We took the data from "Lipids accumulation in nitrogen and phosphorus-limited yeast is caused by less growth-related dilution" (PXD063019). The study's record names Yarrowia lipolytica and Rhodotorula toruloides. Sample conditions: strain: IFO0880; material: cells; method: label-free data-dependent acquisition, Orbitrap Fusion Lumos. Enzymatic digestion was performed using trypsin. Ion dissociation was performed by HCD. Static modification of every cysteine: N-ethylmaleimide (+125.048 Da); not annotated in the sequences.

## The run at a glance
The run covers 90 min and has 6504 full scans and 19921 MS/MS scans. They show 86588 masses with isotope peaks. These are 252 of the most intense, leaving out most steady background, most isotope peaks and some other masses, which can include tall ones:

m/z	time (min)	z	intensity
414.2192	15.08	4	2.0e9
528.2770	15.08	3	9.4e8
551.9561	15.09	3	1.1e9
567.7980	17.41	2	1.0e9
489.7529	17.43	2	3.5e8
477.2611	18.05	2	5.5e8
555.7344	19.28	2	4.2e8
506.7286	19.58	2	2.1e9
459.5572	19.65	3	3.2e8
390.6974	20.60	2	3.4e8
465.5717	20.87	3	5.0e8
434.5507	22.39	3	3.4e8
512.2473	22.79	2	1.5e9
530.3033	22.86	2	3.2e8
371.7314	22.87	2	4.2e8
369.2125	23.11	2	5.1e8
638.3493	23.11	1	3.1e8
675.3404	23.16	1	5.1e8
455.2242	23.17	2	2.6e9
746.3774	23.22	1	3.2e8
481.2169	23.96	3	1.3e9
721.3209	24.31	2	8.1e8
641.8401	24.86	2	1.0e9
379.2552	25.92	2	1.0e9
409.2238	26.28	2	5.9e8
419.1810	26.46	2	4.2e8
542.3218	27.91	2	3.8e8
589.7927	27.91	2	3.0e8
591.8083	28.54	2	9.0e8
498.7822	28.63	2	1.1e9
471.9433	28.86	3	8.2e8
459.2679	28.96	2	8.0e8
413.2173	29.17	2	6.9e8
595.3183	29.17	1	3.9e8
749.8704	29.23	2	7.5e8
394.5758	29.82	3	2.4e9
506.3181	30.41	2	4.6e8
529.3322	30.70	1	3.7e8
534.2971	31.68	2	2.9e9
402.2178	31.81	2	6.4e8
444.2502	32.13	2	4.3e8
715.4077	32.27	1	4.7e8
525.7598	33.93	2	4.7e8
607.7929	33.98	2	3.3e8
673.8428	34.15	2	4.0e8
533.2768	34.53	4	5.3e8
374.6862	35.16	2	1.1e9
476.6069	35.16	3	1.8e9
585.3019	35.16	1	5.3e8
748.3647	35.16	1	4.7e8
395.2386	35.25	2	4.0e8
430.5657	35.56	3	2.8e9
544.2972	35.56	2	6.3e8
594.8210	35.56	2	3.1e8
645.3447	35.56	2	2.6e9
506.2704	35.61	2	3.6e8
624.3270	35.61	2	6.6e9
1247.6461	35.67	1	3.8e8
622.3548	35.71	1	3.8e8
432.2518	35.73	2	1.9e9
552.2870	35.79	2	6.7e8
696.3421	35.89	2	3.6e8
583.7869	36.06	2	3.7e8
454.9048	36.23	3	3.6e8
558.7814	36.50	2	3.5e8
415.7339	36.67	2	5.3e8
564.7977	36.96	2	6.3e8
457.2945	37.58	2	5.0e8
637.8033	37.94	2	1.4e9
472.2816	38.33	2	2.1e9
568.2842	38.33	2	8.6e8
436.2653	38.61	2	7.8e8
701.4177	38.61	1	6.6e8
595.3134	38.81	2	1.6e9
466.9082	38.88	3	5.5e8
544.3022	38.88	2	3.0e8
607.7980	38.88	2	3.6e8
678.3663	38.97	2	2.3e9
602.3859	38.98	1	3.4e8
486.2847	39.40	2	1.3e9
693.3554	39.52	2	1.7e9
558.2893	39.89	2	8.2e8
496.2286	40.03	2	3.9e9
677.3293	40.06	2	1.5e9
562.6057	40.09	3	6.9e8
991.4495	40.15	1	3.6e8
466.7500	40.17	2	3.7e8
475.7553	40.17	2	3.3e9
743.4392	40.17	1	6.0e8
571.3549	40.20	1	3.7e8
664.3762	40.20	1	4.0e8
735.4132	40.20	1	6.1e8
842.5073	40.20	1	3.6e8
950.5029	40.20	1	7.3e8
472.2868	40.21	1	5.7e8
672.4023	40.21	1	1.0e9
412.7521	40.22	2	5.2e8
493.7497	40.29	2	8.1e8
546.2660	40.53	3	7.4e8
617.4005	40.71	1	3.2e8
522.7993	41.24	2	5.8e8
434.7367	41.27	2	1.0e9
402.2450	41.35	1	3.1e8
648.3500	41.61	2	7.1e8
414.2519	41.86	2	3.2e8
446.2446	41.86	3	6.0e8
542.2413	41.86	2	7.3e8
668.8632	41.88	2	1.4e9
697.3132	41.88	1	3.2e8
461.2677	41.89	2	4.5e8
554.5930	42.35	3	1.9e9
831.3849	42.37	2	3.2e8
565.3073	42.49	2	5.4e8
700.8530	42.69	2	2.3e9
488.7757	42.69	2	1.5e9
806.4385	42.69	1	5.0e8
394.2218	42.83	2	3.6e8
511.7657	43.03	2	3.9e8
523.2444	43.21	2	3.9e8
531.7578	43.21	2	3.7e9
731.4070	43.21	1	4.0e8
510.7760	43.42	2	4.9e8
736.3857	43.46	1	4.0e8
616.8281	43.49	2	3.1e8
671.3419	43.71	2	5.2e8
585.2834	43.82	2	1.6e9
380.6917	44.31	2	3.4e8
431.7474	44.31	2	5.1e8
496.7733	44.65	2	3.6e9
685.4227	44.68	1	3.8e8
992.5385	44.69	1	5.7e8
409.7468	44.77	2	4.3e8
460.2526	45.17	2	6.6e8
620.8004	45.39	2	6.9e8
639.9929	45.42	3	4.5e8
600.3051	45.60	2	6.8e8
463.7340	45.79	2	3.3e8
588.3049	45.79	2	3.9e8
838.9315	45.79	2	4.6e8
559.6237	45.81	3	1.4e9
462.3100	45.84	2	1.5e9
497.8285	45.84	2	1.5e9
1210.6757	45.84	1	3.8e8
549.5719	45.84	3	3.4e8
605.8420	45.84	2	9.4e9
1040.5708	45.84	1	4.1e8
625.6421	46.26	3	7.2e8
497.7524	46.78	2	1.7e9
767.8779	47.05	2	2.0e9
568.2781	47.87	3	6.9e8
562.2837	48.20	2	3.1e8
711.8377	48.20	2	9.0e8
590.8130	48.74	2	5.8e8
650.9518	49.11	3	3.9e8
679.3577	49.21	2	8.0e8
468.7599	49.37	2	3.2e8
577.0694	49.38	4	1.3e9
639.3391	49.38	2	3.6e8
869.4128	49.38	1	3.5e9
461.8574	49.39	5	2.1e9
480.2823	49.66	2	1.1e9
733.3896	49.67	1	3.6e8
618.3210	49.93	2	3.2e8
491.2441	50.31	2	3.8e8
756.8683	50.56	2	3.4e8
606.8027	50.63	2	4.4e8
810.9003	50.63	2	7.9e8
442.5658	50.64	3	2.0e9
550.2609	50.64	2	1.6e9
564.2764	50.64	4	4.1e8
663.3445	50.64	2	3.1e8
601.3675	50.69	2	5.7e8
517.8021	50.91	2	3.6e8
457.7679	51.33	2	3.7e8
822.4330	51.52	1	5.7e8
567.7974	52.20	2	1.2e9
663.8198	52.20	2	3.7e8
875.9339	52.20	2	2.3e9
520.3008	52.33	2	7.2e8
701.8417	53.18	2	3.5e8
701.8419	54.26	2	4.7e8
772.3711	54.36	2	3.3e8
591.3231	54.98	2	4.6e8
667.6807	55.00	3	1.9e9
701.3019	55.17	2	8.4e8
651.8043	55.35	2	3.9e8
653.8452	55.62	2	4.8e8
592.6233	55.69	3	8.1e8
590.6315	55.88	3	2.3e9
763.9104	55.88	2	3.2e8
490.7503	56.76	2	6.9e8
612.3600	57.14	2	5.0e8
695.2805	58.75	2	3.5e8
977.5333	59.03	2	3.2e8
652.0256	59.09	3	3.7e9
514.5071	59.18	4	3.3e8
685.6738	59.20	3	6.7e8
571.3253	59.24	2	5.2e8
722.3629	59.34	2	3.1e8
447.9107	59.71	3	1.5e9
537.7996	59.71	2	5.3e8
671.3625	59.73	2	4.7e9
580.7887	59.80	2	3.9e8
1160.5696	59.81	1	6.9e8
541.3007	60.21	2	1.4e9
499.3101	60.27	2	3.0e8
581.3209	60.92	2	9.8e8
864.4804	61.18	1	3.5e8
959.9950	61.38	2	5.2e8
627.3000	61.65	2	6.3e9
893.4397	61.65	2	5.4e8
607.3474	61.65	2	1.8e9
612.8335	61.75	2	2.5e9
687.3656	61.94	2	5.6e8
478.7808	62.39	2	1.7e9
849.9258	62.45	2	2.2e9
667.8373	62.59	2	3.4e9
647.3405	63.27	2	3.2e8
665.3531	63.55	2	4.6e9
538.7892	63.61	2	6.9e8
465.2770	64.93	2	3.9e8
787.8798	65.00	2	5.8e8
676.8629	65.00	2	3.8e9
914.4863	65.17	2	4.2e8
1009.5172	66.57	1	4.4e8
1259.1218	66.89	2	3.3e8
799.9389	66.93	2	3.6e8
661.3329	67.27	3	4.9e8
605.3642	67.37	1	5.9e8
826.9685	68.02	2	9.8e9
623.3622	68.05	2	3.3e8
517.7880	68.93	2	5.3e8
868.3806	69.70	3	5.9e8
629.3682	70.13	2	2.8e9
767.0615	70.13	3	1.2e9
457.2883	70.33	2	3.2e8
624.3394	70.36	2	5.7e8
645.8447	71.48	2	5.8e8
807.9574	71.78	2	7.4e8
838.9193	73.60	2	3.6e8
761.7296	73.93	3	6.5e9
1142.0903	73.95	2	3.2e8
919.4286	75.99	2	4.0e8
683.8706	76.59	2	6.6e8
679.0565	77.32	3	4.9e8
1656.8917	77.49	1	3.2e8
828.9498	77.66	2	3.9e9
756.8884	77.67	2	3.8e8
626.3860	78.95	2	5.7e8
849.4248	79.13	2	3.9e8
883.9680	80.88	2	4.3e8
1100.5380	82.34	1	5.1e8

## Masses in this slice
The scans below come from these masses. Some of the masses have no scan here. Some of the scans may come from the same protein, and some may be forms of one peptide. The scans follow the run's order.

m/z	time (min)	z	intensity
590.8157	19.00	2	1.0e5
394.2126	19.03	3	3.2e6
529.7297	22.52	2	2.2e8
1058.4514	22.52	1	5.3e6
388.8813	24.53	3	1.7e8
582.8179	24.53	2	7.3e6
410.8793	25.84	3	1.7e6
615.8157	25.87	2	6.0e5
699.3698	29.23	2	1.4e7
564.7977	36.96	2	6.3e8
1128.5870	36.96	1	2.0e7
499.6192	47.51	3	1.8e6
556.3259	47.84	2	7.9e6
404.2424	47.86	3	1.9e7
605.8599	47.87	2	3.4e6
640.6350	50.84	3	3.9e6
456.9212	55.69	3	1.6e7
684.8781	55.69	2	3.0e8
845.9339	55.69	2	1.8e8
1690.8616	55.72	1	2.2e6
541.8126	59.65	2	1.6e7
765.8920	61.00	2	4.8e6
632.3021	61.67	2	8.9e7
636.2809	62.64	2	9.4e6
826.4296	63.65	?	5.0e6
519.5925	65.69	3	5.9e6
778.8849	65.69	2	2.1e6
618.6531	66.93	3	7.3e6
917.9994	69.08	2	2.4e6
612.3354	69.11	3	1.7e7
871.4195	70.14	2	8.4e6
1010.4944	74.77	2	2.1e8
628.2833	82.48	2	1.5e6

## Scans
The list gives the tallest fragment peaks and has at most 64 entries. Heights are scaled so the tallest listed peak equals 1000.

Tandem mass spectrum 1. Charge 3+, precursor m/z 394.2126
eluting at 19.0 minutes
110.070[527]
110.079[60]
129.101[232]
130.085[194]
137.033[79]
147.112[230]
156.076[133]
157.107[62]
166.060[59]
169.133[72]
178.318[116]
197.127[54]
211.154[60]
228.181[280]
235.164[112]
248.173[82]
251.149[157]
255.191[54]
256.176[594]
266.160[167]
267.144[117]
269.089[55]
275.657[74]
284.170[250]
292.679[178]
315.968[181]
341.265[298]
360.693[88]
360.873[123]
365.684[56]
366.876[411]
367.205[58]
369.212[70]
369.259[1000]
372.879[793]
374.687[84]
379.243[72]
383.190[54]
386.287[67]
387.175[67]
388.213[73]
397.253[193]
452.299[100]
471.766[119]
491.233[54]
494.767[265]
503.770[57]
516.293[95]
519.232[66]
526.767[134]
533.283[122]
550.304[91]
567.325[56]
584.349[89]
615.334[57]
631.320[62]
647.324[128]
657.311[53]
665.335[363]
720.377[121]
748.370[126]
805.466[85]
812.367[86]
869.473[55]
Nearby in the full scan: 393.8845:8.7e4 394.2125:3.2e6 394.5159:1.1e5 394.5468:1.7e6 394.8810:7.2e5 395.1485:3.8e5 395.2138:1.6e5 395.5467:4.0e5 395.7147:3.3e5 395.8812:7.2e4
Peptide call: RVLM[Oxidation]DH[Oxidation]IHK (90%)
Labelled peaks: 147.112 [y_1] | 284.170 [y_2] | 397.253 [y_3] | 550.304 [y_4] | 275.657 [y_4^2] | 665.335 [y_5] | 812.367 [y_6] | 256.176 [b_2] | 369.259 [b_3] | 516.293 [b_4] | 631.320 [b_5] | 129.101 [y_1-H2O] | 130.085 [y_1-NH3] | 266.160 [y_2-H2O] | 267.144 [y_2-NH3] | 379.243 [y_3-H2O] | 533.283 [y_4-NH3] | 647.324 [y_5-H2O] | 748.370 [y_6-CH4SO] | 452.299 [b_4-CH4SO] | 567.325 [b_5-CH4SO] | 720.377 [b_6-CH4SO] | 228.181 [a_2] | 341.265 [a_3] | 372.879 [precursor-CH4SO^3] | 251.149 [internal IH] | 269.089 [internal DH[Oxidation]] | 519.232 [internal DH[Oxidation]IH] | 110.070 [immonium H]

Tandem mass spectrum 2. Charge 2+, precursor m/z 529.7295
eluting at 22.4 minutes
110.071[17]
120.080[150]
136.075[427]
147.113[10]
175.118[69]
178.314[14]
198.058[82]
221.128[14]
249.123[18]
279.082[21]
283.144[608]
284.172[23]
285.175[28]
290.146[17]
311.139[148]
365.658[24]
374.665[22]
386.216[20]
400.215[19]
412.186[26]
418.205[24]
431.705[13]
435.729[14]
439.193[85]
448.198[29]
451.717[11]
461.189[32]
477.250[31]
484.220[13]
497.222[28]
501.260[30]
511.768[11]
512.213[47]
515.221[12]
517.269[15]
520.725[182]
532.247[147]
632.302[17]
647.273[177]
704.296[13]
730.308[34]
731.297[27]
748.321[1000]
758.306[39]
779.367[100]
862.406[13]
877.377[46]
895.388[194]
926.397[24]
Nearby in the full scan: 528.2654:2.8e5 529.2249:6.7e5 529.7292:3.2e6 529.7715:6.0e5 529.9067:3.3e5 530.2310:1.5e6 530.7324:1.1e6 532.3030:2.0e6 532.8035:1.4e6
Peptide call: YFTDNQDR (99%)
Labelled peaks: 175.118 [y_1] | 290.146 [y_2] | 418.205 [y_3] | 532.247 [y_4] | 647.273 [y_5] | 748.321 [y_6] | 374.665 [y_6^2] | 895.388 [y_7] | 448.198 [y_7^2] | 311.139 [b_2] | 412.186 [b_3] | 515.221 [y_4-NH3] | 730.308 [y_6-H2O] | 731.297 [y_6-NH3] | 365.658 [y_6-H2O^2] | 877.377 [y_7-H2O] | 439.193 [y_7-H2O^2] | 283.144 [a_2] | 520.725 [precursor-H2O^2] | 221.128 [internal FT-CO] | 249.123 [internal FT] | 120.080 [immonium F] | 136.075 [immonium Y]

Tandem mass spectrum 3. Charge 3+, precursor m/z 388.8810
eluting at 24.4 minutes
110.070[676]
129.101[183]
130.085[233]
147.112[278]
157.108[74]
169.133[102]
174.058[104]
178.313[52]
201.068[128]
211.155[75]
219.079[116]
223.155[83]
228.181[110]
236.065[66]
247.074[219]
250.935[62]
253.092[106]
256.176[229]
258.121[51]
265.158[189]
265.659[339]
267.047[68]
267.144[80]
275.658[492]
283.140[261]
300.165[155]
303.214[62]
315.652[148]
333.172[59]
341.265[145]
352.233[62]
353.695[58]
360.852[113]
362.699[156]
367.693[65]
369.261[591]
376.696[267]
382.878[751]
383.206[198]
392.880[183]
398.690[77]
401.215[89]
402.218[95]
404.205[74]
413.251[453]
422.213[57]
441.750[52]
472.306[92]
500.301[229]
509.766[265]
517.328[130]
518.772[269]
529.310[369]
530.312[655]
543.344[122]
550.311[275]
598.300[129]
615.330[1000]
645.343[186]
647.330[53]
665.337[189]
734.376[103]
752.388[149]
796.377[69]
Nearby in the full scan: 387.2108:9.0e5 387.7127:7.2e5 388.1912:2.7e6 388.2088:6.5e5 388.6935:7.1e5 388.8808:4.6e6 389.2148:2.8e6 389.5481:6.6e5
Against scan 1, this peptide measures about 15.99 Da lighter. The peaks in common include that scan's b_2, b_3, y_1, y_4, y_4^2 and y_5. Moved by the same mass: scan 1's b_4 to 500.301, b_5 to 615.330, y_6 to 796.377.
Peptide call: RVLMDHIH[Oxidation]K (90%)
Labelled peaks: 147.112 [y_1] | 300.165 [y_2] | 413.251 [y_3] | 550.311 [y_4] | 275.658 [y_4^2] | 665.337 [y_5] | 333.172 [y_5^2] | 796.377 [y_6] | 398.690 [y_6^2] | 256.176 [b_2] | 369.261 [b_3] | 500.301 [b_4] | 615.330 [b_5] | 752.388 [b_6] | 376.696 [b_6^2] | 509.766 [b_8^2] | 129.101 [y_1-H2O] | 130.085 [y_1-NH3] | 283.140 [y_2-NH3] | 267.144 [y_4-NH3^2] | 647.330 [y_5-H2O] | 352.233 [b_3-NH3] | 598.300 [b_5-NH3] | 734.376 [b_6-H2O] | 367.693 [b_6-H2O^2] | 228.181 [a_2] | 341.265 [a_3] | 472.306 [a_4] | 382.878 [precursor-H2O^3] | 383.206 [precursor-NH3^3] | 219.079 [internal MD-CO] | 247.074 [internal MD] | 253.092 [internal DH] | 404.205 [internal HIH[Oxidation]] | 110.070 [immonium H]

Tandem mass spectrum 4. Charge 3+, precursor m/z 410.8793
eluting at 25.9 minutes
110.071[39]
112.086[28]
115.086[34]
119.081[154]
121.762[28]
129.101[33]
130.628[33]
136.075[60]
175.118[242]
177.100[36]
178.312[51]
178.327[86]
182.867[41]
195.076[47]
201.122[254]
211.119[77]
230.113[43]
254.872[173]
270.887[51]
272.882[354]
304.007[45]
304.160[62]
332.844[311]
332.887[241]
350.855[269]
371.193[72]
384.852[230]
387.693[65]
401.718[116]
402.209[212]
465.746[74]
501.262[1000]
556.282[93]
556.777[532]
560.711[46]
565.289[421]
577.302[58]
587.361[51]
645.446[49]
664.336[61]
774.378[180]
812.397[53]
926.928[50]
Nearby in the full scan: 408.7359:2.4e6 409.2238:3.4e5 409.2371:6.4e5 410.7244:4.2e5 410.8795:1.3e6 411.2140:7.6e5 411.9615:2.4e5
Peptide call: TQARPEMLER (99%)
Labelled peaks: 175.118 [y_1] | 304.160 [y_2] | 774.378 [y_6] | 387.693 [y_6^2] | 465.746 [y_7^2] | 501.262 [y_8^2] | 565.289 [y_9^2] | 230.113 [b_2] | 556.282 [y_9-H2O^2] | 556.777 [y_9-NH3^2] | 112.086 [immonium R-NH3]

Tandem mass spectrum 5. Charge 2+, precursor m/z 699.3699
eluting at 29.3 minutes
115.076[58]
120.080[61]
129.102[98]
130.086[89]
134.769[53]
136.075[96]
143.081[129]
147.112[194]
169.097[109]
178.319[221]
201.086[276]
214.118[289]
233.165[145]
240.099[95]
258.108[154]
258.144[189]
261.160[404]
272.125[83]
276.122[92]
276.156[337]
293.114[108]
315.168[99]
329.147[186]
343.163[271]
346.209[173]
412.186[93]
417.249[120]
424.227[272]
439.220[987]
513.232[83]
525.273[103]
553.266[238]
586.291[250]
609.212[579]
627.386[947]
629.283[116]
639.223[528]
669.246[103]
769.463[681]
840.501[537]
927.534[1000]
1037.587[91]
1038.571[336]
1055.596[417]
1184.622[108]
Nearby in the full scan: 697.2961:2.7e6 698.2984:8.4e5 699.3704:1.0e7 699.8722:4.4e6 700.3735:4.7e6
Peptide call: AAAQ[Deamidated]QSAAAPLAAQK (99%)
Labelled peaks: 147.112 [y_1] | 346.209 [y_3] | 417.249 [y_4] | 627.386 [y_6] | 769.463 [y_8] | 840.501 [y_9] | 927.534 [y_10] | 1055.596 [y_11] | 1184.622 [y_12] | 143.081 [b_2] | 214.118 [b_3] | 343.163 [b_4] | 629.283 [b_7] | 129.102 [y_1-H2O] | 130.086 [y_1-NH3] | 258.144 [y_2-NH3] | 1037.587 [y_11-H2O] | 1038.571 [y_11-NH3] | 315.168 [a_4] | 169.097 [internal AP] | 201.086 [internal AQ[Deamidated]] | 258.108 [internal Q[Deamidated]Q] | 272.125 [internal AAQ[Deamidated]] | 329.147 [internal AQ[Deamidated]Q]

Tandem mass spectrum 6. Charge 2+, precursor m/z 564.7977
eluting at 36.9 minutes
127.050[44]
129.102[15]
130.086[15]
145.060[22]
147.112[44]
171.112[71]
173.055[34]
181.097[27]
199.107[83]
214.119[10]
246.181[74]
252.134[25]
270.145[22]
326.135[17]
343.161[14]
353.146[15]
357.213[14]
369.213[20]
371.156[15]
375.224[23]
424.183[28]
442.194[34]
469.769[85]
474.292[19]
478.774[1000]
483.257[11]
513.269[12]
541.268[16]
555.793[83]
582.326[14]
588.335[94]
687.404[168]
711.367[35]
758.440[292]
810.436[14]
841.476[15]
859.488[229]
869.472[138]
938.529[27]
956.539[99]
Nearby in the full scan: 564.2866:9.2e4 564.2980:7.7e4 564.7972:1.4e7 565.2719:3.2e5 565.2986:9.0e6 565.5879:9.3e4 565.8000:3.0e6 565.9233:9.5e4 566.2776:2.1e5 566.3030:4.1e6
Peptide call: GDPTAVNVEVK (99%)
Labelled peaks: 147.112 [y_1] | 246.181 [y_2] | 375.224 [y_3] | 474.292 [y_4] | 588.335 [y_5] | 687.404 [y_6] | 758.440 [y_7] | 859.488 [y_8] | 956.539 [y_9] | 478.774 [y_9^2] | 173.055 [b_2] | 371.156 [b_4] | 442.194 [b_5] | 129.102 [y_1-H2O] | 130.086 [y_1-NH3] | 357.213 [y_3-H2O] | 841.476 [y_8-H2O] | 938.529 [y_9-H2O] | 469.769 [y_9-H2O^2] | 353.146 [b_4-H2O] | 424.183 [b_5-H2O] | 145.060 [a_2] | 343.161 [a_4] | 555.793 [precursor-H2O^2] | 171.112 [internal AV] | 181.097 [internal PT-H2O] | 199.107 [internal PT] | 214.119 [internal VN] | 252.134 [internal PTA-H2O] | 270.145 [internal PTA] | 369.213 [internal PTAV] | 483.257 [internal PTAVN] | 582.326 [internal PTAVNV]

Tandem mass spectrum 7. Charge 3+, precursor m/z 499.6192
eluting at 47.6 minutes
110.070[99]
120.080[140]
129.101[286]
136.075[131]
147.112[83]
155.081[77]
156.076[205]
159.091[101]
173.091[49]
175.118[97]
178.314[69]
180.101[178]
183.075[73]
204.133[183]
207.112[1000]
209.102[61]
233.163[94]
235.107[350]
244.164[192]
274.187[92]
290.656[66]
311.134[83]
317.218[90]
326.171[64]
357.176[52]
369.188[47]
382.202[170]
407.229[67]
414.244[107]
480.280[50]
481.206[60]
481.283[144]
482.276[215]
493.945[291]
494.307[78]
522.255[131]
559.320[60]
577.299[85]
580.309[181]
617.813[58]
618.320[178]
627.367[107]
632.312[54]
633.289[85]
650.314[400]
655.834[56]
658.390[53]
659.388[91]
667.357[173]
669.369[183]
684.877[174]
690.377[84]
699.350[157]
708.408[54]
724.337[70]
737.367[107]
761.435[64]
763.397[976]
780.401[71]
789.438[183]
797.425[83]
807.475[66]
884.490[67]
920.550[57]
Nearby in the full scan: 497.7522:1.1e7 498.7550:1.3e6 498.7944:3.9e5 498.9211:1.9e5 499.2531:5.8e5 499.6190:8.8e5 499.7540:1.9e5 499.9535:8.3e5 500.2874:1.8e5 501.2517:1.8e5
Peptide call: KDGYIIVKPEVVH (99%)
Labelled peaks: 156.076 [y_1] | 580.309 [y_5] | 290.656 [y_5^2] | 708.408 [y_6] | 807.475 [y_7] | 920.550 [y_8] | 627.367 [y_11^2] | 684.877 [y_12^2] | 577.299 [b_5] | 690.377 [b_6] | 789.438 [b_7] | 493.945 [precursor-NH3^3] | 110.070 [immonium H] | 136.075 [immonium Y]

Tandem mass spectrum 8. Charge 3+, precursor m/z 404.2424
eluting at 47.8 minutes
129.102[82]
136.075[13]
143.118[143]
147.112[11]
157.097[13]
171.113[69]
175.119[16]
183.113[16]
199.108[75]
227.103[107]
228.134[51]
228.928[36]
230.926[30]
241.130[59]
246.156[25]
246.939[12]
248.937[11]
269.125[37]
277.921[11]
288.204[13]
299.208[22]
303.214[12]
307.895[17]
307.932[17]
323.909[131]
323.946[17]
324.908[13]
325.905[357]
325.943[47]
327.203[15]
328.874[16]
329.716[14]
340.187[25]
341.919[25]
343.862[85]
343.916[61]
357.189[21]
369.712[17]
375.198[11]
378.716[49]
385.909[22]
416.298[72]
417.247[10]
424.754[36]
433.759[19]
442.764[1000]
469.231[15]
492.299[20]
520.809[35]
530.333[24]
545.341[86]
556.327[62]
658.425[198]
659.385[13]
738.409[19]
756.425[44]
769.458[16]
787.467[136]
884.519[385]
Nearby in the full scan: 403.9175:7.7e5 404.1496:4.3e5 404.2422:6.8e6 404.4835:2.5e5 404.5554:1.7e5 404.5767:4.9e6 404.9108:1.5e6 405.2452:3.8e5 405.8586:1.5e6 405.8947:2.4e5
Peptide call: VAGVPELEIRK (99%)
Labelled peaks: 147.112 [y_1] | 303.214 [y_2] | 416.298 [y_3] | 545.341 [y_4] | 658.425 [y_5] | 329.716 [y_5^2] | 787.467 [y_6] | 884.519 [y_7] | 442.764 [y_7^2] | 492.299 [y_8^2] | 520.809 [y_9^2] | 556.327 [y_10^2] | 171.113 [b_2] | 228.134 [b_3] | 327.203 [b_4] | 129.102 [y_1-H2O] | 769.458 [y_6-H2O] | 433.759 [y_7-H2O^2] | 143.118 [a_2] | 299.208 [a_4] | 157.097 [internal GV] | 199.108 [internal PE-CO] | 227.103 [internal PE] | 340.187 [internal PEL] | 469.231 [internal PELE]

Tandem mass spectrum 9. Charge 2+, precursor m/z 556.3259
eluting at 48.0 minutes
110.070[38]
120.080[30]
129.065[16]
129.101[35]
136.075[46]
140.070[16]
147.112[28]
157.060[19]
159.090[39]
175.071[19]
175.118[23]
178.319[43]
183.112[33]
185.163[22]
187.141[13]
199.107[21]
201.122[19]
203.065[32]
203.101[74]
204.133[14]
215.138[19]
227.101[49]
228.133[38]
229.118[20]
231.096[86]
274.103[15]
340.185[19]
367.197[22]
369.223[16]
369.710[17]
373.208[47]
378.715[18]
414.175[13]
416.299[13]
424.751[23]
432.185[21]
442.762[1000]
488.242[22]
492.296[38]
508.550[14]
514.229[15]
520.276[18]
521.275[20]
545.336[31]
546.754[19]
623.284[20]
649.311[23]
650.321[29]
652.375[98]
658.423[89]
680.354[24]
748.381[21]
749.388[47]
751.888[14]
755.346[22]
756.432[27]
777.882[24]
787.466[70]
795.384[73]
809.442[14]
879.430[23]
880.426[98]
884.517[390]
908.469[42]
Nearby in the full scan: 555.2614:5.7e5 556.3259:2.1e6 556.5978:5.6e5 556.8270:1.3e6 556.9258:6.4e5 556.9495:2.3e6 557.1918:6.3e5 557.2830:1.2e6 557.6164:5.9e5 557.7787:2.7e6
Against scan 8, the neutral mass is about 99.07 Da lighter. The two peak together, so the shorter may have broken off the longer in the ion source. The peaks in common include scan 8's y_1, y_3, y_4, y_5, y_6, y_7, y_7^2 and y_8^2. Shifted by that mass: scan 8's b_3 to 129.065 (b_2 here), b_4 to 228.133 (b_3 here).
Peptide call: AGVPELEIRK (99%)
Labelled peaks: 147.112 [y_1] | 416.299 [y_3] | 545.336 [y_4] | 658.423 [y_5] | 787.466 [y_6] | 884.517 [y_7] | 442.762 [y_7^2] | 492.296 [y_8^2] | 129.065 [b_2] | 228.133 [b_3] | 809.442 [b_8] | 129.101 [y_1-H2O] | 199.107 [internal PE-CO] | 227.101 [internal PE] | 340.185 [internal PEL]

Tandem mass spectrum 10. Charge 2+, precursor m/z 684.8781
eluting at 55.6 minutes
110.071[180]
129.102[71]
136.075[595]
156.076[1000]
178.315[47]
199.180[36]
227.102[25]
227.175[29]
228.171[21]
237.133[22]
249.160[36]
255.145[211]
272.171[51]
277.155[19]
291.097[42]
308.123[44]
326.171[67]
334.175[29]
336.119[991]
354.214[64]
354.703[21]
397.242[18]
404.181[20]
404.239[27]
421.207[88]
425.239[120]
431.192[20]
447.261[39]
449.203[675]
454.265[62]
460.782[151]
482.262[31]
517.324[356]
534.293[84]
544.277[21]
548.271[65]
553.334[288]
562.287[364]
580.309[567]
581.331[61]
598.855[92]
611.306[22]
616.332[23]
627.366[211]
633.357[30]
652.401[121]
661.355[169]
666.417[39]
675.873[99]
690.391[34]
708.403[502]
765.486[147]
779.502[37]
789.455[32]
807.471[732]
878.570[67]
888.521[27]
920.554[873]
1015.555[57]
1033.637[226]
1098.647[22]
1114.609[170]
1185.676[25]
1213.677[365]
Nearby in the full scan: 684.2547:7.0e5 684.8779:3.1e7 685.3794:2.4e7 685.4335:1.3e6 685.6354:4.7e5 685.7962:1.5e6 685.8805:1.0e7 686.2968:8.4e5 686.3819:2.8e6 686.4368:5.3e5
Against scan 7, the neutral mass is about 128.09 Da lighter. The peaks in common include that scan's y_1, y_5, y_6, y_7, y_8 and y_11^2. Shifted by that mass: scan 7's b_5 to 449.203 (b_4 here), b_6 to 562.287 (b_5 here), b_7 to 661.355 (b_6 here).
Peptide call: DGYIIVKPEVVH (99%)
Labelled peaks: 156.076 [y_1] | 255.145 [y_2] | 354.214 [y_3] | 580.309 [y_5] | 708.403 [y_6] | 354.703 [y_6^2] | 807.471 [y_7] | 404.239 [y_7^2] | 920.554 [y_8] | 460.782 [y_8^2] | 1033.637 [y_9] | 517.324 [y_9^2] | 598.855 [y_10^2] | 627.366 [y_11^2] | 336.119 [b_3] | 449.203 [b_4] | 562.287 [b_5] | 661.355 [b_6] | 789.455 [b_7] | 1114.609 [b_10] | 1213.677 [b_11] | 237.133 [y_2-H2O] | 690.391 [y_6-H2O] | 431.192 [b_4-H2O] | 544.277 [b_5-H2O] | 308.123 [a_3] | 421.207 [a_4] | 534.293 [a_5] | 633.357 [a_6] | 675.873 [precursor-H2O^2] | 199.180 [internal II-CO] | 227.102 [internal PE] | 227.175 [internal II] | 228.171 [internal VK] | 249.160 [internal YI-CO] | 277.155 [internal YI] | 326.171 [internal PEV] | 334.175 [internal GYI] | 425.239 [internal PEVV] | 447.261 [internal GYII] | 454.265 [internal VKPE] | 110.071 [immonium H] | 136.075 [immonium Y]

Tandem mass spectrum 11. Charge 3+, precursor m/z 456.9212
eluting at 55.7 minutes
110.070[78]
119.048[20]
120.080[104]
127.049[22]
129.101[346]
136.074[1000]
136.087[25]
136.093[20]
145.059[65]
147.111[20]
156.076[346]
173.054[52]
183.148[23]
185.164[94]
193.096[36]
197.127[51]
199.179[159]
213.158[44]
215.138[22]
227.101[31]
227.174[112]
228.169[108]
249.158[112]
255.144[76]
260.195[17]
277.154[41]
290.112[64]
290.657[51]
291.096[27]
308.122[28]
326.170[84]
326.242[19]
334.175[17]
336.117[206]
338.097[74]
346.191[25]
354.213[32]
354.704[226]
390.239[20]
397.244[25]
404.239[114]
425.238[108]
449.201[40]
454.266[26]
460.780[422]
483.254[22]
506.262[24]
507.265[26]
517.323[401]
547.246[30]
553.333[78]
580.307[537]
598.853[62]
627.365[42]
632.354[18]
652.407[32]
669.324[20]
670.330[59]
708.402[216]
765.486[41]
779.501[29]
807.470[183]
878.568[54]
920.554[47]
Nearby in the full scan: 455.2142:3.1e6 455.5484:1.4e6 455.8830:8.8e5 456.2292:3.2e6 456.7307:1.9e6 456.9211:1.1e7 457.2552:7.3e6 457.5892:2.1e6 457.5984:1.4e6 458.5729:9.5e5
Same neutral mass as scan 10, in a different charge state and at about the same time. The peaks in common include scan 10's y_6^2, y_7, y_7^2, y_8, y_8^2, y_9^2, y_10^2 and y_11^2.
Peptide call: DGYIIVKPEVVH (99%)
Labelled peaks: 156.076 [y_1] | 255.144 [y_2] | 354.213 [y_3] | 483.254 [y_4] | 580.307 [y_5] | 290.657 [y_5^2] | 708.402 [y_6] | 354.704 [y_6^2] | 807.470 [y_7] | 404.239 [y_7^2] | 920.554 [y_8] | 460.780 [y_8^2] | 517.323 [y_9^2] | 598.853 [y_10^2] | 627.365 [y_11^2] | 173.054 [b_2] | 336.117 [b_3] | 449.201 [b_4] | 346.191 [y_6-NH3^2] | 145.059 [a_2] | 308.122 [a_3] | 185.164 [internal IV-CO] | 199.179 [internal II-CO] | 213.158 [internal IV] | 227.101 [internal PE] | 227.174 [internal II] | 228.169 [internal VK] | 249.158 [internal YI-CO] | 277.154 [internal YI] | 326.170 [internal PEV] | 326.242 [internal IIV] | 334.175 [internal GYI] | 390.239 [internal YII] | 425.238 [internal PEVV] | 454.266 [internal VKPE] | 110.070 [immonium H] | 136.074 [immonium Y]

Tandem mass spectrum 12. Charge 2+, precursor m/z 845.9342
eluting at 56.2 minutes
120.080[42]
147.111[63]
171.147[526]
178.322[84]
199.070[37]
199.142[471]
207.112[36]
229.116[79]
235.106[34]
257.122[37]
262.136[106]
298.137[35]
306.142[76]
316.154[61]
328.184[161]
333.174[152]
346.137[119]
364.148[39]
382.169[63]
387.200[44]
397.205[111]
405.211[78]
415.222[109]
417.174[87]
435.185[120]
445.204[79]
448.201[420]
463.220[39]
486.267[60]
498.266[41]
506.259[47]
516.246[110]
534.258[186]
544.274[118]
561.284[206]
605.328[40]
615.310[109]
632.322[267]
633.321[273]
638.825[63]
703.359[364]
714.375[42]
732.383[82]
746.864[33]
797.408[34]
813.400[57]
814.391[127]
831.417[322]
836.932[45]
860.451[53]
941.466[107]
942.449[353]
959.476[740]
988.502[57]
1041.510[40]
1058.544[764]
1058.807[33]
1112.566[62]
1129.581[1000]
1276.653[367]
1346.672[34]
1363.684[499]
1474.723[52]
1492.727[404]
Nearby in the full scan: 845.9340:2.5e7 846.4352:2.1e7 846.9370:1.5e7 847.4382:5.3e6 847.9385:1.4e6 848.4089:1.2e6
Peptide call: VVESFAVQQAAIDADK (99%)
Labelled peaks: 147.111 [y_1] | 262.136 [y_2] | 333.174 [y_3] | 448.201 [y_4] | 561.284 [y_5] | 632.322 [y_6] | 703.359 [y_7] | 831.417 [y_8] | 959.476 [y_9] | 1058.544 [y_10] | 1129.581 [y_11] | 1276.653 [y_12] | 638.825 [y_12^2] | 1363.684 [y_13] | 1492.727 [y_14] | 746.864 [y_14^2] | 199.142 [b_2] | 328.184 [b_3] | 415.222 [b_4] | 633.321 [b_6] | 732.383 [b_7] | 860.451 [b_8] | 988.502 [b_9] | 316.154 [y_3-NH3] | 813.400 [y_8-H2O] | 814.391 [y_8-NH3] | 941.466 [y_9-H2O] | 942.449 [y_9-NH3] | 1041.510 [y_10-NH3] | 1346.672 [y_13-NH3] | 1474.723 [y_14-H2O] | 397.205 [b_4-H2O] | 544.274 [b_5-H2O] | 615.310 [b_6-H2O] | 714.375 [b_7-H2O] | 1112.566 [b_11-H2O] | 171.147 [a_2] | 605.328 [a_6] | 836.932 [precursor-H2O^2] | 207.112 [internal SF-CO] | 229.116 [internal VE] | 235.106 [internal SF] | 257.122 [internal QQ] | 306.142 [internal SFA] | 346.137 [internal ESF-H2O] | 364.148 [internal ESF] | 405.211 [internal SFAV] | 435.185 [internal ESFA] | 463.220 [internal VESF] | 120.080 [immonium F]

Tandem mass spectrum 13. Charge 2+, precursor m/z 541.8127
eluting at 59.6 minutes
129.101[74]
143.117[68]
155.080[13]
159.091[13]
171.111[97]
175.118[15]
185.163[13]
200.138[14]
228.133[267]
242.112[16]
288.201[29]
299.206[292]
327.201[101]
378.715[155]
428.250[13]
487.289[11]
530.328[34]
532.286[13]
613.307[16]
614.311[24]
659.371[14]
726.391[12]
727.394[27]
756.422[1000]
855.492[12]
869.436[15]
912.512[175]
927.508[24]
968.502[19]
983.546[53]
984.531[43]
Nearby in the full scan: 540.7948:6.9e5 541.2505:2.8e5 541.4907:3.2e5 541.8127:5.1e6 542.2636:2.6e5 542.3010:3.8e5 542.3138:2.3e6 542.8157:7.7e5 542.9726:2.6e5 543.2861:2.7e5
Compared with scan 8, the neutral mass is about 128.09 Da lighter. Shared peaks include that scan's b_2, b_3 and b_4. Shifted by that mass: that scan's y_2 to 175.118 (y_1 here), y_3 to 288.201 (y_2 here), y_5 to 530.328 (y_4 here), y_6 to 659.371 (y_5 here), y_7 to 756.422 (y_6 here).
Peptide call: VAGVPELEIR (99%)
Labelled peaks: 175.118 [y_1] | 288.201 [y_2] | 530.328 [y_4] | 659.371 [y_5] | 756.422 [y_6] | 378.715 [y_6^2] | 855.492 [y_7] | 428.250 [y_7^2] | 912.512 [y_8] | 983.546 [y_9] | 171.111 [b_2] | 228.133 [b_3] | 327.201 [b_4] | 143.117 [a_2] | 200.138 [a_3] | 299.206 [a_4]

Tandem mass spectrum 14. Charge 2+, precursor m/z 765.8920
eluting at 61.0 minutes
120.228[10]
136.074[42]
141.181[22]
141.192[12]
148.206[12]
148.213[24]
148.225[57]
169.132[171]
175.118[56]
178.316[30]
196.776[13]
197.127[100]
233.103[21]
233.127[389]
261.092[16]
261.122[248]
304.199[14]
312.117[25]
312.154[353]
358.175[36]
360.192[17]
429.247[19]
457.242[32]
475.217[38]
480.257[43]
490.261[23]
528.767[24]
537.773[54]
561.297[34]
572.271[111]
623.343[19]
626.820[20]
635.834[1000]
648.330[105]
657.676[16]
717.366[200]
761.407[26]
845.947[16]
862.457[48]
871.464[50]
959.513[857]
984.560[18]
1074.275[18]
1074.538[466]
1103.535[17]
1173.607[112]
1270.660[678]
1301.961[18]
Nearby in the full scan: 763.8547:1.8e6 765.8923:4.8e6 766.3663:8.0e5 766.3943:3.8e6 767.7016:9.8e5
Peptide call: PYPVDPTLSASLDR (99%)
Labelled peaks: 175.118 [y_1] | 490.261 [y_4] | 561.297 [y_5] | 648.330 [y_6] | 761.407 [y_7] | 862.457 [y_8] | 959.513 [y_9] | 480.257 [y_9^2] | 1074.538 [y_10] | 537.773 [y_10^2] | 1173.607 [y_11] | 1270.660 [y_12] | 635.834 [y_12^2] | 717.366 [y_13^2] | 261.122 [b_2] | 358.175 [b_3] | 457.242 [b_4] | 572.271 [b_5] | 528.767 [y_10-H2O^2] | 626.820 [y_12-H2O^2] | 233.127 [a_2] | 429.247 [a_4] | 169.132 [internal PV-CO] | 197.127 [internal PV] | 312.154 [internal PVD] | 360.192 [internal YPV] | 475.217 [internal YPVD] | 136.074 [immonium Y]

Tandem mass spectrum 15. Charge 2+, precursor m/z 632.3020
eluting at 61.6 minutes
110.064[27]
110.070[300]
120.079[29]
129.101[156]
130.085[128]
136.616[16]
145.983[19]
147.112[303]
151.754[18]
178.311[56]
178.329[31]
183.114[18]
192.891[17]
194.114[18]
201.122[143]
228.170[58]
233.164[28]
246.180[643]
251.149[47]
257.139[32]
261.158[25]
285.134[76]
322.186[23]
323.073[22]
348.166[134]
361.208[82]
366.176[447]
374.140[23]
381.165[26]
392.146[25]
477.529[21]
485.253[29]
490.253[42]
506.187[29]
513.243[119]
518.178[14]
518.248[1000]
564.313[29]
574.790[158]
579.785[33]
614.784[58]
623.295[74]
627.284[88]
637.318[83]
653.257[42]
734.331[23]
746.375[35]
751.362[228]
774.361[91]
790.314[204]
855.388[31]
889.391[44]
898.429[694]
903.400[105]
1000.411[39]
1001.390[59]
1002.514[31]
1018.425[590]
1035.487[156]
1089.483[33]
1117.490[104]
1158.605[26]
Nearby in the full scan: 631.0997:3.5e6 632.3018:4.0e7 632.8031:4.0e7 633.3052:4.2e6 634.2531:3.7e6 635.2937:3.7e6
Peptide call: DLHFNFEDVK (99%)
Labelled peaks: 147.112 [y_1] | 246.180 [y_2] | 361.208 [y_3] | 490.253 [y_4] | 637.318 [y_5] | 751.362 [y_6] | 898.429 [y_7] | 1035.487 [y_8] | 518.248 [y_8^2] | 574.790 [y_9^2] | 366.176 [b_3] | 513.243 [b_4] | 627.284 [b_5] | 774.361 [b_6] | 903.400 [b_7] | 1018.425 [b_8] | 1117.490 [b_9] | 129.101 [y_1-H2O] | 130.085 [y_1-NH3] | 228.170 [y_2-H2O] | 734.331 [y_6-NH3] | 348.166 [b_3-H2O] | 1000.411 [b_8-H2O] | 1001.390 [b_8-NH3] | 201.122 [a_2] | 485.253 [a_4] | 623.295 [precursor-H2O^2] | 251.149 [internal LH] | 257.139 [internal HF-CO] | 285.134 [internal HF] | 392.146 [internal FED] | 506.187 [internal NFED] | 110.070 [immonium H] | 120.079 [immonium F]

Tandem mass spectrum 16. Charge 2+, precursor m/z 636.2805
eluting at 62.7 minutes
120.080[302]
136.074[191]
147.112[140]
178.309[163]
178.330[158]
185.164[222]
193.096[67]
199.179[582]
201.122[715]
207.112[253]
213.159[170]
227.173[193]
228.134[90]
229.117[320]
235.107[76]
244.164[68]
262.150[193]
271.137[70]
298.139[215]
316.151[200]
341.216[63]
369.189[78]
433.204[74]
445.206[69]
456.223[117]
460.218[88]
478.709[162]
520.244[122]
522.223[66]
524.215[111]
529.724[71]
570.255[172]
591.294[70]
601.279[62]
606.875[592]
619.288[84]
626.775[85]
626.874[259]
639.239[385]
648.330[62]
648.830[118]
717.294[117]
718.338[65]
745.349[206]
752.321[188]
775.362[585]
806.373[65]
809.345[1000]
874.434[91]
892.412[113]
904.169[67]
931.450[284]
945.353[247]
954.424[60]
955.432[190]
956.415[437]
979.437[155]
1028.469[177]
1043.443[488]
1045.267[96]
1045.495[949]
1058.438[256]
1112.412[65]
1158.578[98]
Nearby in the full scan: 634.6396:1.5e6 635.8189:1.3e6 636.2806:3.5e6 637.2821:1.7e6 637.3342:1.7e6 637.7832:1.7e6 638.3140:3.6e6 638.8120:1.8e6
Peptide call: DLSFGIDM[Oxidation]DSR (99%)
Labelled peaks: 262.150 [y_2] | 524.215 [y_4] | 639.239 [y_5] | 752.321 [y_6] | 809.345 [y_7] | 956.415 [y_8] | 478.709 [y_8^2] | 1043.443 [y_9] | 522.223 [y_9^2] | 229.117 [b_2] | 316.151 [b_3] | 520.244 [b_5] | 745.349 [y_7-CH4SO] | 892.412 [y_8-CH4SO] | 570.255 [y_10-NH3^2] | 298.139 [b_3-H2O] | 445.206 [b_4-H2O] | 201.122 [a_2] | 433.204 [internal FGID] | 120.080 [immonium F]
Another precursor seems to contribute: LLNGVGTELCK, 2+, precursor 636.34. Ions: 147.112 [y_1] | 227.173 [b_2] | 341.216 [b_3] | 718.338 [y_5] | 775.362 [y_6] | 874.434 [y_7] | 931.450 [y_8] | 1045.495 [y_9] | 1158.578 [y_10]

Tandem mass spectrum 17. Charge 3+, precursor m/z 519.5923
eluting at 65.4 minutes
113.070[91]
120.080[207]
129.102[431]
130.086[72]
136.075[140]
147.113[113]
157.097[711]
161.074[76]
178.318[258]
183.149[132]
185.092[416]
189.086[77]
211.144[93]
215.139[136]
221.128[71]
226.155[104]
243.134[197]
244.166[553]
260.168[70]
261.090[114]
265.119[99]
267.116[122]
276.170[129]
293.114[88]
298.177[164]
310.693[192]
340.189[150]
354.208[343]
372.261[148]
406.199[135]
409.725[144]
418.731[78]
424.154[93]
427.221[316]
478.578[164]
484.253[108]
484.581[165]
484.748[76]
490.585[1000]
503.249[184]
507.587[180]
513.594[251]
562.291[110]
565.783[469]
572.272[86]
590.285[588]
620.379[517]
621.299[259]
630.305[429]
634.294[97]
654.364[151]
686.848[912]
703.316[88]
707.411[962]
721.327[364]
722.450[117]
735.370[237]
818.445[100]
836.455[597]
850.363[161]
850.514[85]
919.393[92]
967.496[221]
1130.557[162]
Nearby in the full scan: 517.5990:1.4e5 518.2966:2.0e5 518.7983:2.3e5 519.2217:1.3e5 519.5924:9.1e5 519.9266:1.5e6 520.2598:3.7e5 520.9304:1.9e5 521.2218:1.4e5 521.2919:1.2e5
Peptide call: SPLEYMESTFKPK (99%)
Labelled peaks: 147.113 [y_1] | 244.166 [y_2] | 372.261 [y_3] | 260.168 [y_4^2] | 620.379 [y_5] | 310.693 [y_5^2] | 707.411 [y_6] | 354.208 [y_6^2] | 836.455 [y_7] | 418.731 [y_7^2] | 967.496 [y_8] | 484.253 [y_8^2] | 1130.557 [y_9] | 565.783 [y_9^2] | 630.305 [y_10^2] | 686.848 [y_11^2] | 735.370 [y_12^2] | 490.585 [y_12^3] | 185.092 [b_2] | 298.177 [b_3] | 427.221 [b_4] | 590.285 [b_5] | 721.327 [b_6] | 850.363 [b_7] | 129.102 [y_1-H2O] | 130.086 [y_1-NH3] | 226.155 [y_2-H2O] | 818.445 [y_7-H2O] | 409.725 [y_7-H2O^2] | 621.299 [y_10-H2O^2] | 572.272 [b_5-H2O] | 703.316 [b_6-H2O] | 919.393 [b_8-H2O] | 157.097 [a_2] | 562.291 [a_5] | 513.594 [precursor-H2O^3] | 183.149 [internal PL-CO] | 189.086 [internal ST] | 211.144 [internal PL] | 215.139 [internal LE-CO] | 243.134 [internal LE] | 261.090 [internal ME] | 265.119 [internal EY-CO] | 276.170 [internal FK] | 293.114 [internal EY] | 340.189 [internal PLE] | 406.199 [internal LEY] | 424.154 [internal EYM] | 503.249 [internal PLEY] | 634.294 [internal PLEYM] | 120.080 [immonium F] | 136.075 [immonium Y]

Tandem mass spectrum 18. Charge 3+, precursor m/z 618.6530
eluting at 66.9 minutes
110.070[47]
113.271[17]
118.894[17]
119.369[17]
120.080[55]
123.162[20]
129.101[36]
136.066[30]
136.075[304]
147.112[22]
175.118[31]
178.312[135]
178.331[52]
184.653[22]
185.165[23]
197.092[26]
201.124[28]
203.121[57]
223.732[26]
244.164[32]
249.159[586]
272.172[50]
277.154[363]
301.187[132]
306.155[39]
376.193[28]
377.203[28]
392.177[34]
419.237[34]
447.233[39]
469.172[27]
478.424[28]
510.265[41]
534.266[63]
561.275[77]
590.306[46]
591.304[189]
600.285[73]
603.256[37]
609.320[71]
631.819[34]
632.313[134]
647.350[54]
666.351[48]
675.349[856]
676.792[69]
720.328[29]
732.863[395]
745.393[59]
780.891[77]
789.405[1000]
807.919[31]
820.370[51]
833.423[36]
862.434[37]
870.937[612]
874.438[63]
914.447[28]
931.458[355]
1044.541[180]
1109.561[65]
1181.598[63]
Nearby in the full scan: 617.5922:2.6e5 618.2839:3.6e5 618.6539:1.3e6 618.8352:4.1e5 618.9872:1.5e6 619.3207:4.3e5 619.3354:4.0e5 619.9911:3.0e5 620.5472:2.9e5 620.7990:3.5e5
Peptide call: IYLDPAHLGEIANANSR (99%)
Labelled peaks: 175.118 [y_1] | 376.193 [y_3] | 447.233 [y_4] | 561.275 [y_5] | 632.313 [y_6] | 745.393 [y_7] | 874.438 [y_8] | 931.458 [y_9] | 1044.541 [y_10] | 1181.598 [y_11] | 591.304 [y_11^2] | 675.349 [y_13^2] | 732.863 [y_14^2] | 789.405 [y_15^2] | 870.937 [y_16^2] | 277.154 [b_2] | 1109.561 [b_10] | 647.350 [b_12^2] | 780.891 [y_15-NH3^2] | 249.159 [a_2] | 306.155 [internal PAH] | 419.237 [internal PAHL] | 110.070 [immonium H] | 136.075 [immonium Y]

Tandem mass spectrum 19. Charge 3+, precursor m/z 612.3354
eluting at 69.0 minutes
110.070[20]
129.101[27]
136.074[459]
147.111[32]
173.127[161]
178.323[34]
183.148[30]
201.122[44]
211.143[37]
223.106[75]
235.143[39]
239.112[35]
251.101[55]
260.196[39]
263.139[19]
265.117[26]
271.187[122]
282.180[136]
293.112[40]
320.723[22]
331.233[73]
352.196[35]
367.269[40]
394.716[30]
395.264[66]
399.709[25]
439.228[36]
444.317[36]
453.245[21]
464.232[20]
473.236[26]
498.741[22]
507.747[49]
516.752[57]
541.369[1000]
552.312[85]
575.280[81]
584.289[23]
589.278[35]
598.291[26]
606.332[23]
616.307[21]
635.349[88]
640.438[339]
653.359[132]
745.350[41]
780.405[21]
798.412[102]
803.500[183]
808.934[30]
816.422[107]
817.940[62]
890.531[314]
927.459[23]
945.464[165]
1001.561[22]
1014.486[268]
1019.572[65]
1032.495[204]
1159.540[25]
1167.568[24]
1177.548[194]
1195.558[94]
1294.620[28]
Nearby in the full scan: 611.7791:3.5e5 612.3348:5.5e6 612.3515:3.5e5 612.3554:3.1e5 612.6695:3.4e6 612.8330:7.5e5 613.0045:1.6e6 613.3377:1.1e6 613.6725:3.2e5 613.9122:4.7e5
Peptide call: TVTHLTYESYVPLALK (99%)
Labelled peaks: 147.111 [y_1] | 260.196 [y_2] | 331.233 [y_3] | 444.317 [y_4] | 541.369 [y_5] | 271.187 [y_5^2] | 640.438 [y_6] | 320.723 [y_6^2] | 803.500 [y_7] | 890.531 [y_8] | 1019.572 [y_9] | 817.940 [y_14^2] | 201.122 [b_2] | 439.228 [b_4] | 552.312 [b_5] | 653.359 [b_6] | 816.422 [b_7] | 945.464 [b_8] | 473.236 [b_8^2] | 1032.495 [b_9] | 516.752 [b_9^2] | 1195.558 [b_10] | 1294.620 [b_11] | 129.101 [y_1-H2O] | 1001.561 [y_9-H2O] | 808.934 [y_14-H2O^2] | 635.349 [b_6-H2O] | 798.412 [b_7-H2O] | 399.709 [b_7-H2O^2] | 927.459 [b_8-H2O] | 464.232 [b_8-H2O^2] | 1014.486 [b_9-H2O] | 507.747 [b_9-H2O^2] | 1177.548 [b_10-H2O] | 589.278 [b_10-H2O^2] | 173.127 [a_2] | 1167.568 [a_10] | 606.332 [precursor-H2O^3] | 183.148 [internal PL-CO] | 211.143 [internal PL] | 223.106 [internal SY-CO] | 235.143 [internal YV-CO] | 239.112 [internal TH] | 251.101 [internal SY] | 263.139 [internal YV] | 265.117 [internal TY] | 282.180 [internal PLA] | 293.112 [internal YE] | 352.196 [internal THL] | 395.264 [internal PLAL] | 453.245 [internal THLT] | 110.070 [immonium H] | 136.074 [immonium Y]

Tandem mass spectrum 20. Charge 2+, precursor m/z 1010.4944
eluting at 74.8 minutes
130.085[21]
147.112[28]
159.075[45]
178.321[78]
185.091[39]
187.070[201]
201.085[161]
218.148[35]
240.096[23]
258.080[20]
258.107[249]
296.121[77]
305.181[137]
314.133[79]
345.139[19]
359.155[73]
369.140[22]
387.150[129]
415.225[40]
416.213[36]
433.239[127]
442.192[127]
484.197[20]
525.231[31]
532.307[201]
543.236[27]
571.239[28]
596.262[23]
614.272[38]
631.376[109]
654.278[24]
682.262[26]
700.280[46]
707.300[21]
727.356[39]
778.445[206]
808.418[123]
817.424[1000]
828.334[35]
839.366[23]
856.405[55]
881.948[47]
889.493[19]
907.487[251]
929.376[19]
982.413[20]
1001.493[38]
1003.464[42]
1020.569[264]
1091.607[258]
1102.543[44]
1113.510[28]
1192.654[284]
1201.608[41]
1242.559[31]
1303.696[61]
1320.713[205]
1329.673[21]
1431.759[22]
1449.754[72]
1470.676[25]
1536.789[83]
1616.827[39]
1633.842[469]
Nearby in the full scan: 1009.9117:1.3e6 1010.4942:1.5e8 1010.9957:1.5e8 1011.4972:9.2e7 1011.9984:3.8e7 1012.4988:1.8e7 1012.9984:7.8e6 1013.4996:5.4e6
Peptide call: GEAEPSEQTALEFVVQSAK (99%)
Labelled peaks: 147.112 [y_1] | 218.148 [y_2] | 305.181 [y_3] | 433.239 [y_4] | 532.307 [y_5] | 631.376 [y_6] | 778.445 [y_7] | 907.487 [y_8] | 1020.569 [y_9] | 1091.607 [y_10] | 1192.654 [y_11] | 1320.713 [y_12] | 1449.754 [y_13] | 1536.789 [y_14] | 1633.842 [y_15] | 817.424 [y_15^2] | 881.948 [y_16^2] | 187.070 [b_2] | 258.107 [b_3] | 387.150 [b_4] | 484.197 [b_5] | 571.239 [b_6] | 700.280 [b_7] | 828.334 [b_8] | 929.376 [b_9] | 1113.510 [b_11] | 130.085 [y_1-NH3] | 415.225 [y_4-H2O] | 416.213 [y_4-NH3] | 1303.696 [y_12-NH3] | 1431.759 [y_13-H2O] | 1616.827 [y_15-NH3] | 808.418 [y_15-H2O^2] | 240.096 [b_3-H2O] | 369.140 [b_4-H2O] | 682.262 [b_7-H2O] | 982.413 [b_10-H2O] | 1470.676 [b_14-H2O] | 159.075 [a_2] | 359.155 [a_4] | 543.236 [a_6] | 1001.493 [precursor-H2O^2] | 185.091 [internal PS] | 201.085 [internal EA] | 296.121 [internal EPS-H2O] | 314.133 [internal EPS] | 345.139 [internal SEQ] | 442.192 [internal PSEQ]

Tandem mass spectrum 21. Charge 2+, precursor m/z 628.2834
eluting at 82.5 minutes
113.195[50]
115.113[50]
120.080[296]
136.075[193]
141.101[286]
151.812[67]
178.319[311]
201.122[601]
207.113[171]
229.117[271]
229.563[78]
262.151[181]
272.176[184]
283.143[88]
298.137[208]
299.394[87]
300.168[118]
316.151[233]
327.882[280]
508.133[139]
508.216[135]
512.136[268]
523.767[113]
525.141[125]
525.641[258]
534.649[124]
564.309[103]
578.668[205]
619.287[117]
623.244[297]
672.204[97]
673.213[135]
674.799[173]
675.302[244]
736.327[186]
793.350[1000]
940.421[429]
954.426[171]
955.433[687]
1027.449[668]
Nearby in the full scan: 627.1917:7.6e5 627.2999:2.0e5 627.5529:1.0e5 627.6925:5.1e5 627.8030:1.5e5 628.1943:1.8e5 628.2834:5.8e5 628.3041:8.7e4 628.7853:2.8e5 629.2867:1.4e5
Relative to scan 16, the neutral mass is about 15.99 Da lighter. Recurring here: that scan's b_2, b_3 and y_2. Moved by the same mass: that scan's y_4 to 508.216, y_5 to 623.244, y_6 to 736.327, y_7 to 793.350, y_8 to 940.421.
Peptide call: DLSFGIDMDSR (99%)
Labelled peaks: 262.151 [y_2] | 508.216 [y_4] | 623.244 [y_5] | 736.327 [y_6] | 793.350 [y_7] | 940.421 [y_8] | 1027.449 [y_9] | 229.117 [b_2] | 316.151 [b_3] | 298.137 [b_3-H2O] | 201.122 [a_2] | 120.080 [immonium F]

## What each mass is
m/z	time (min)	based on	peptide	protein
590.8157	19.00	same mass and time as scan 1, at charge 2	RVLM[Oxidation]DH[Oxidation]IHK	60S ribosomal protein l19 (A0A511K6X1)
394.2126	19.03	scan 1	RVLM[Oxidation]DH[Oxidation]IHK	60S ribosomal protein l19 (A0A511K6X1)
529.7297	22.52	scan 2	YFTDNQDR	Nuclear segregation protein Bfr1 (A0A0K3CM39)
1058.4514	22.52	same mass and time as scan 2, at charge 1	YFTDNQDR	Nuclear segregation protein Bfr1 (A0A0K3CM39)
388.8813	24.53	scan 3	RVLMDHIH[Oxidation]K	60S ribosomal protein l19 (A0A511K6X1)
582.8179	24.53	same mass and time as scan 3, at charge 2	RVLMDHIH[Oxidation]K	60S ribosomal protein l19 (A0A511K6X1)
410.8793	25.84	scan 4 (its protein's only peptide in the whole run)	TQARPEMLER	Uncharacterized protein (A0A0K3CNC1) (rests on one peptide)
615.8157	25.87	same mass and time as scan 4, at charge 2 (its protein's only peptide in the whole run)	TQARPEMLER	Uncharacterized protein (A0A0K3CNC1) (rests on one peptide)
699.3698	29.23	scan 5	AAAQ[Deamidated]QSAAAPLAAQK	Nuclear segregation protein Bfr1 (A0A0K3CM39)
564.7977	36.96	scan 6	GDPTAVNVEVK	Nuclear segregation protein Bfr1 (A0A0K3CM39)
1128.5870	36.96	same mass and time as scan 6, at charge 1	GDPTAVNVEVK	Nuclear segregation protein Bfr1 (A0A0K3CM39)
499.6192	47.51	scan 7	KDGYIIVKPEVVH	60S ribosomal protein l19 (A0A511K6X1)
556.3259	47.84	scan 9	AGVPELEIRK	Nuclear segregation protein Bfr1 (A0A0K3CM39)
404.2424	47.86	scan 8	VAGVPELEIRK	Nuclear segregation protein Bfr1 (A0A0K3CM39)
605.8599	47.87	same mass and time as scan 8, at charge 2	VAGVPELEIRK	Nuclear segregation protein Bfr1 (A0A0K3CM39)
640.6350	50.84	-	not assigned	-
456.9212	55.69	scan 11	DGYIIVKPEVVH	60S ribosomal protein l19 (A0A511K6X1)
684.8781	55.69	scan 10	DGYIIVKPEVVH	60S ribosomal protein l19 (A0A511K6X1)
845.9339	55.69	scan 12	VVESFAVQQAAIDADK	Nuclear segregation protein Bfr1 (A0A0K3CM39)
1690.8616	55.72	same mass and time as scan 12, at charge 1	VVESFAVQQAAIDADK	Nuclear segregation protein Bfr1 (A0A0K3CM39)
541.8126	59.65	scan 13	VAGVPELEIR	Nuclear segregation protein Bfr1 (A0A0K3CM39)
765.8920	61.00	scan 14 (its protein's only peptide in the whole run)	PYPVDPTLSASLDR	BY PROTMAP: gi|472581542|gb|EMS19276.1| DDHD domain containing protein [Rhodosporidium toruloides NP11] gi|647397005|emb|CDR39772.1| RHTO0S04e09120g1_1 [Rhodosporidium toruloides] (A0A0K3C754) (rests on one peptide)
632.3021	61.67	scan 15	DLHFNFEDVK	RHTO0S02e05600g1_1 (A0A061AHT5)
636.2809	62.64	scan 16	DLSFGIDM[Oxidation]DSR	RHTO0S02e05600g1_1 (A0A061AHT5)
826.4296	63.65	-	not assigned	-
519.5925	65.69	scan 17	SPLEYMESTFKPK	RHTO0S02e05600g1_1 (A0A061AHT5)
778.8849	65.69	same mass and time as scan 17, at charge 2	SPLEYMESTFKPK	RHTO0S02e05600g1_1 (A0A061AHT5)
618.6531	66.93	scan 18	IYLDPAHLGEIANANSR	60S ribosomal protein l19 (A0A511K6X1)
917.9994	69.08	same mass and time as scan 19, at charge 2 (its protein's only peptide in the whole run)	TVTHLTYESYVPLALK	Uncharacterized protein (A0A2T0AH48) (rests on one peptide)
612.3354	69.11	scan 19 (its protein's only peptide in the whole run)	TVTHLTYESYVPLALK	Uncharacterized protein (A0A2T0AH48) (rests on one peptide)
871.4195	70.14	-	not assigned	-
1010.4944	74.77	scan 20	GEAEPSEQTALEFVVQSAK	RHTO0S02e05600g1_1 (A0A061AHT5)
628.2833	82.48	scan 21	DLSFGIDMDSR	RHTO0S02e05600g1_1 (A0A061AHT5)

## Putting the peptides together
- Scans 1, 3, 7, 10, 11 and 18: 4 peptides of 60S ribosomal protein l19 (Rt10032_c01g0106, A0A511K6X1). These scans cover residues 22-38, 46-58 and 143-151 of its 202 residues.
- Scans 2, 5, 6, 8, 9, 12 and 13: 7 peptides of Nuclear segregation protein Bfr1 (FGENESH: predicted gene_11.119, A0A0K3CM39). These scans cover residues 23-48, 196-211, 371-381 and 473-480 of its 560 residues.
- Scans 15, 16, 17, 20 and 21: 4 peptides of RHTO0S02e05600g1_1 (RHTO0S_02e05600g, A0A061AHT5). These scans cover residues 143-161, 376-385, 412-422 and 475-487 of its 629 residues.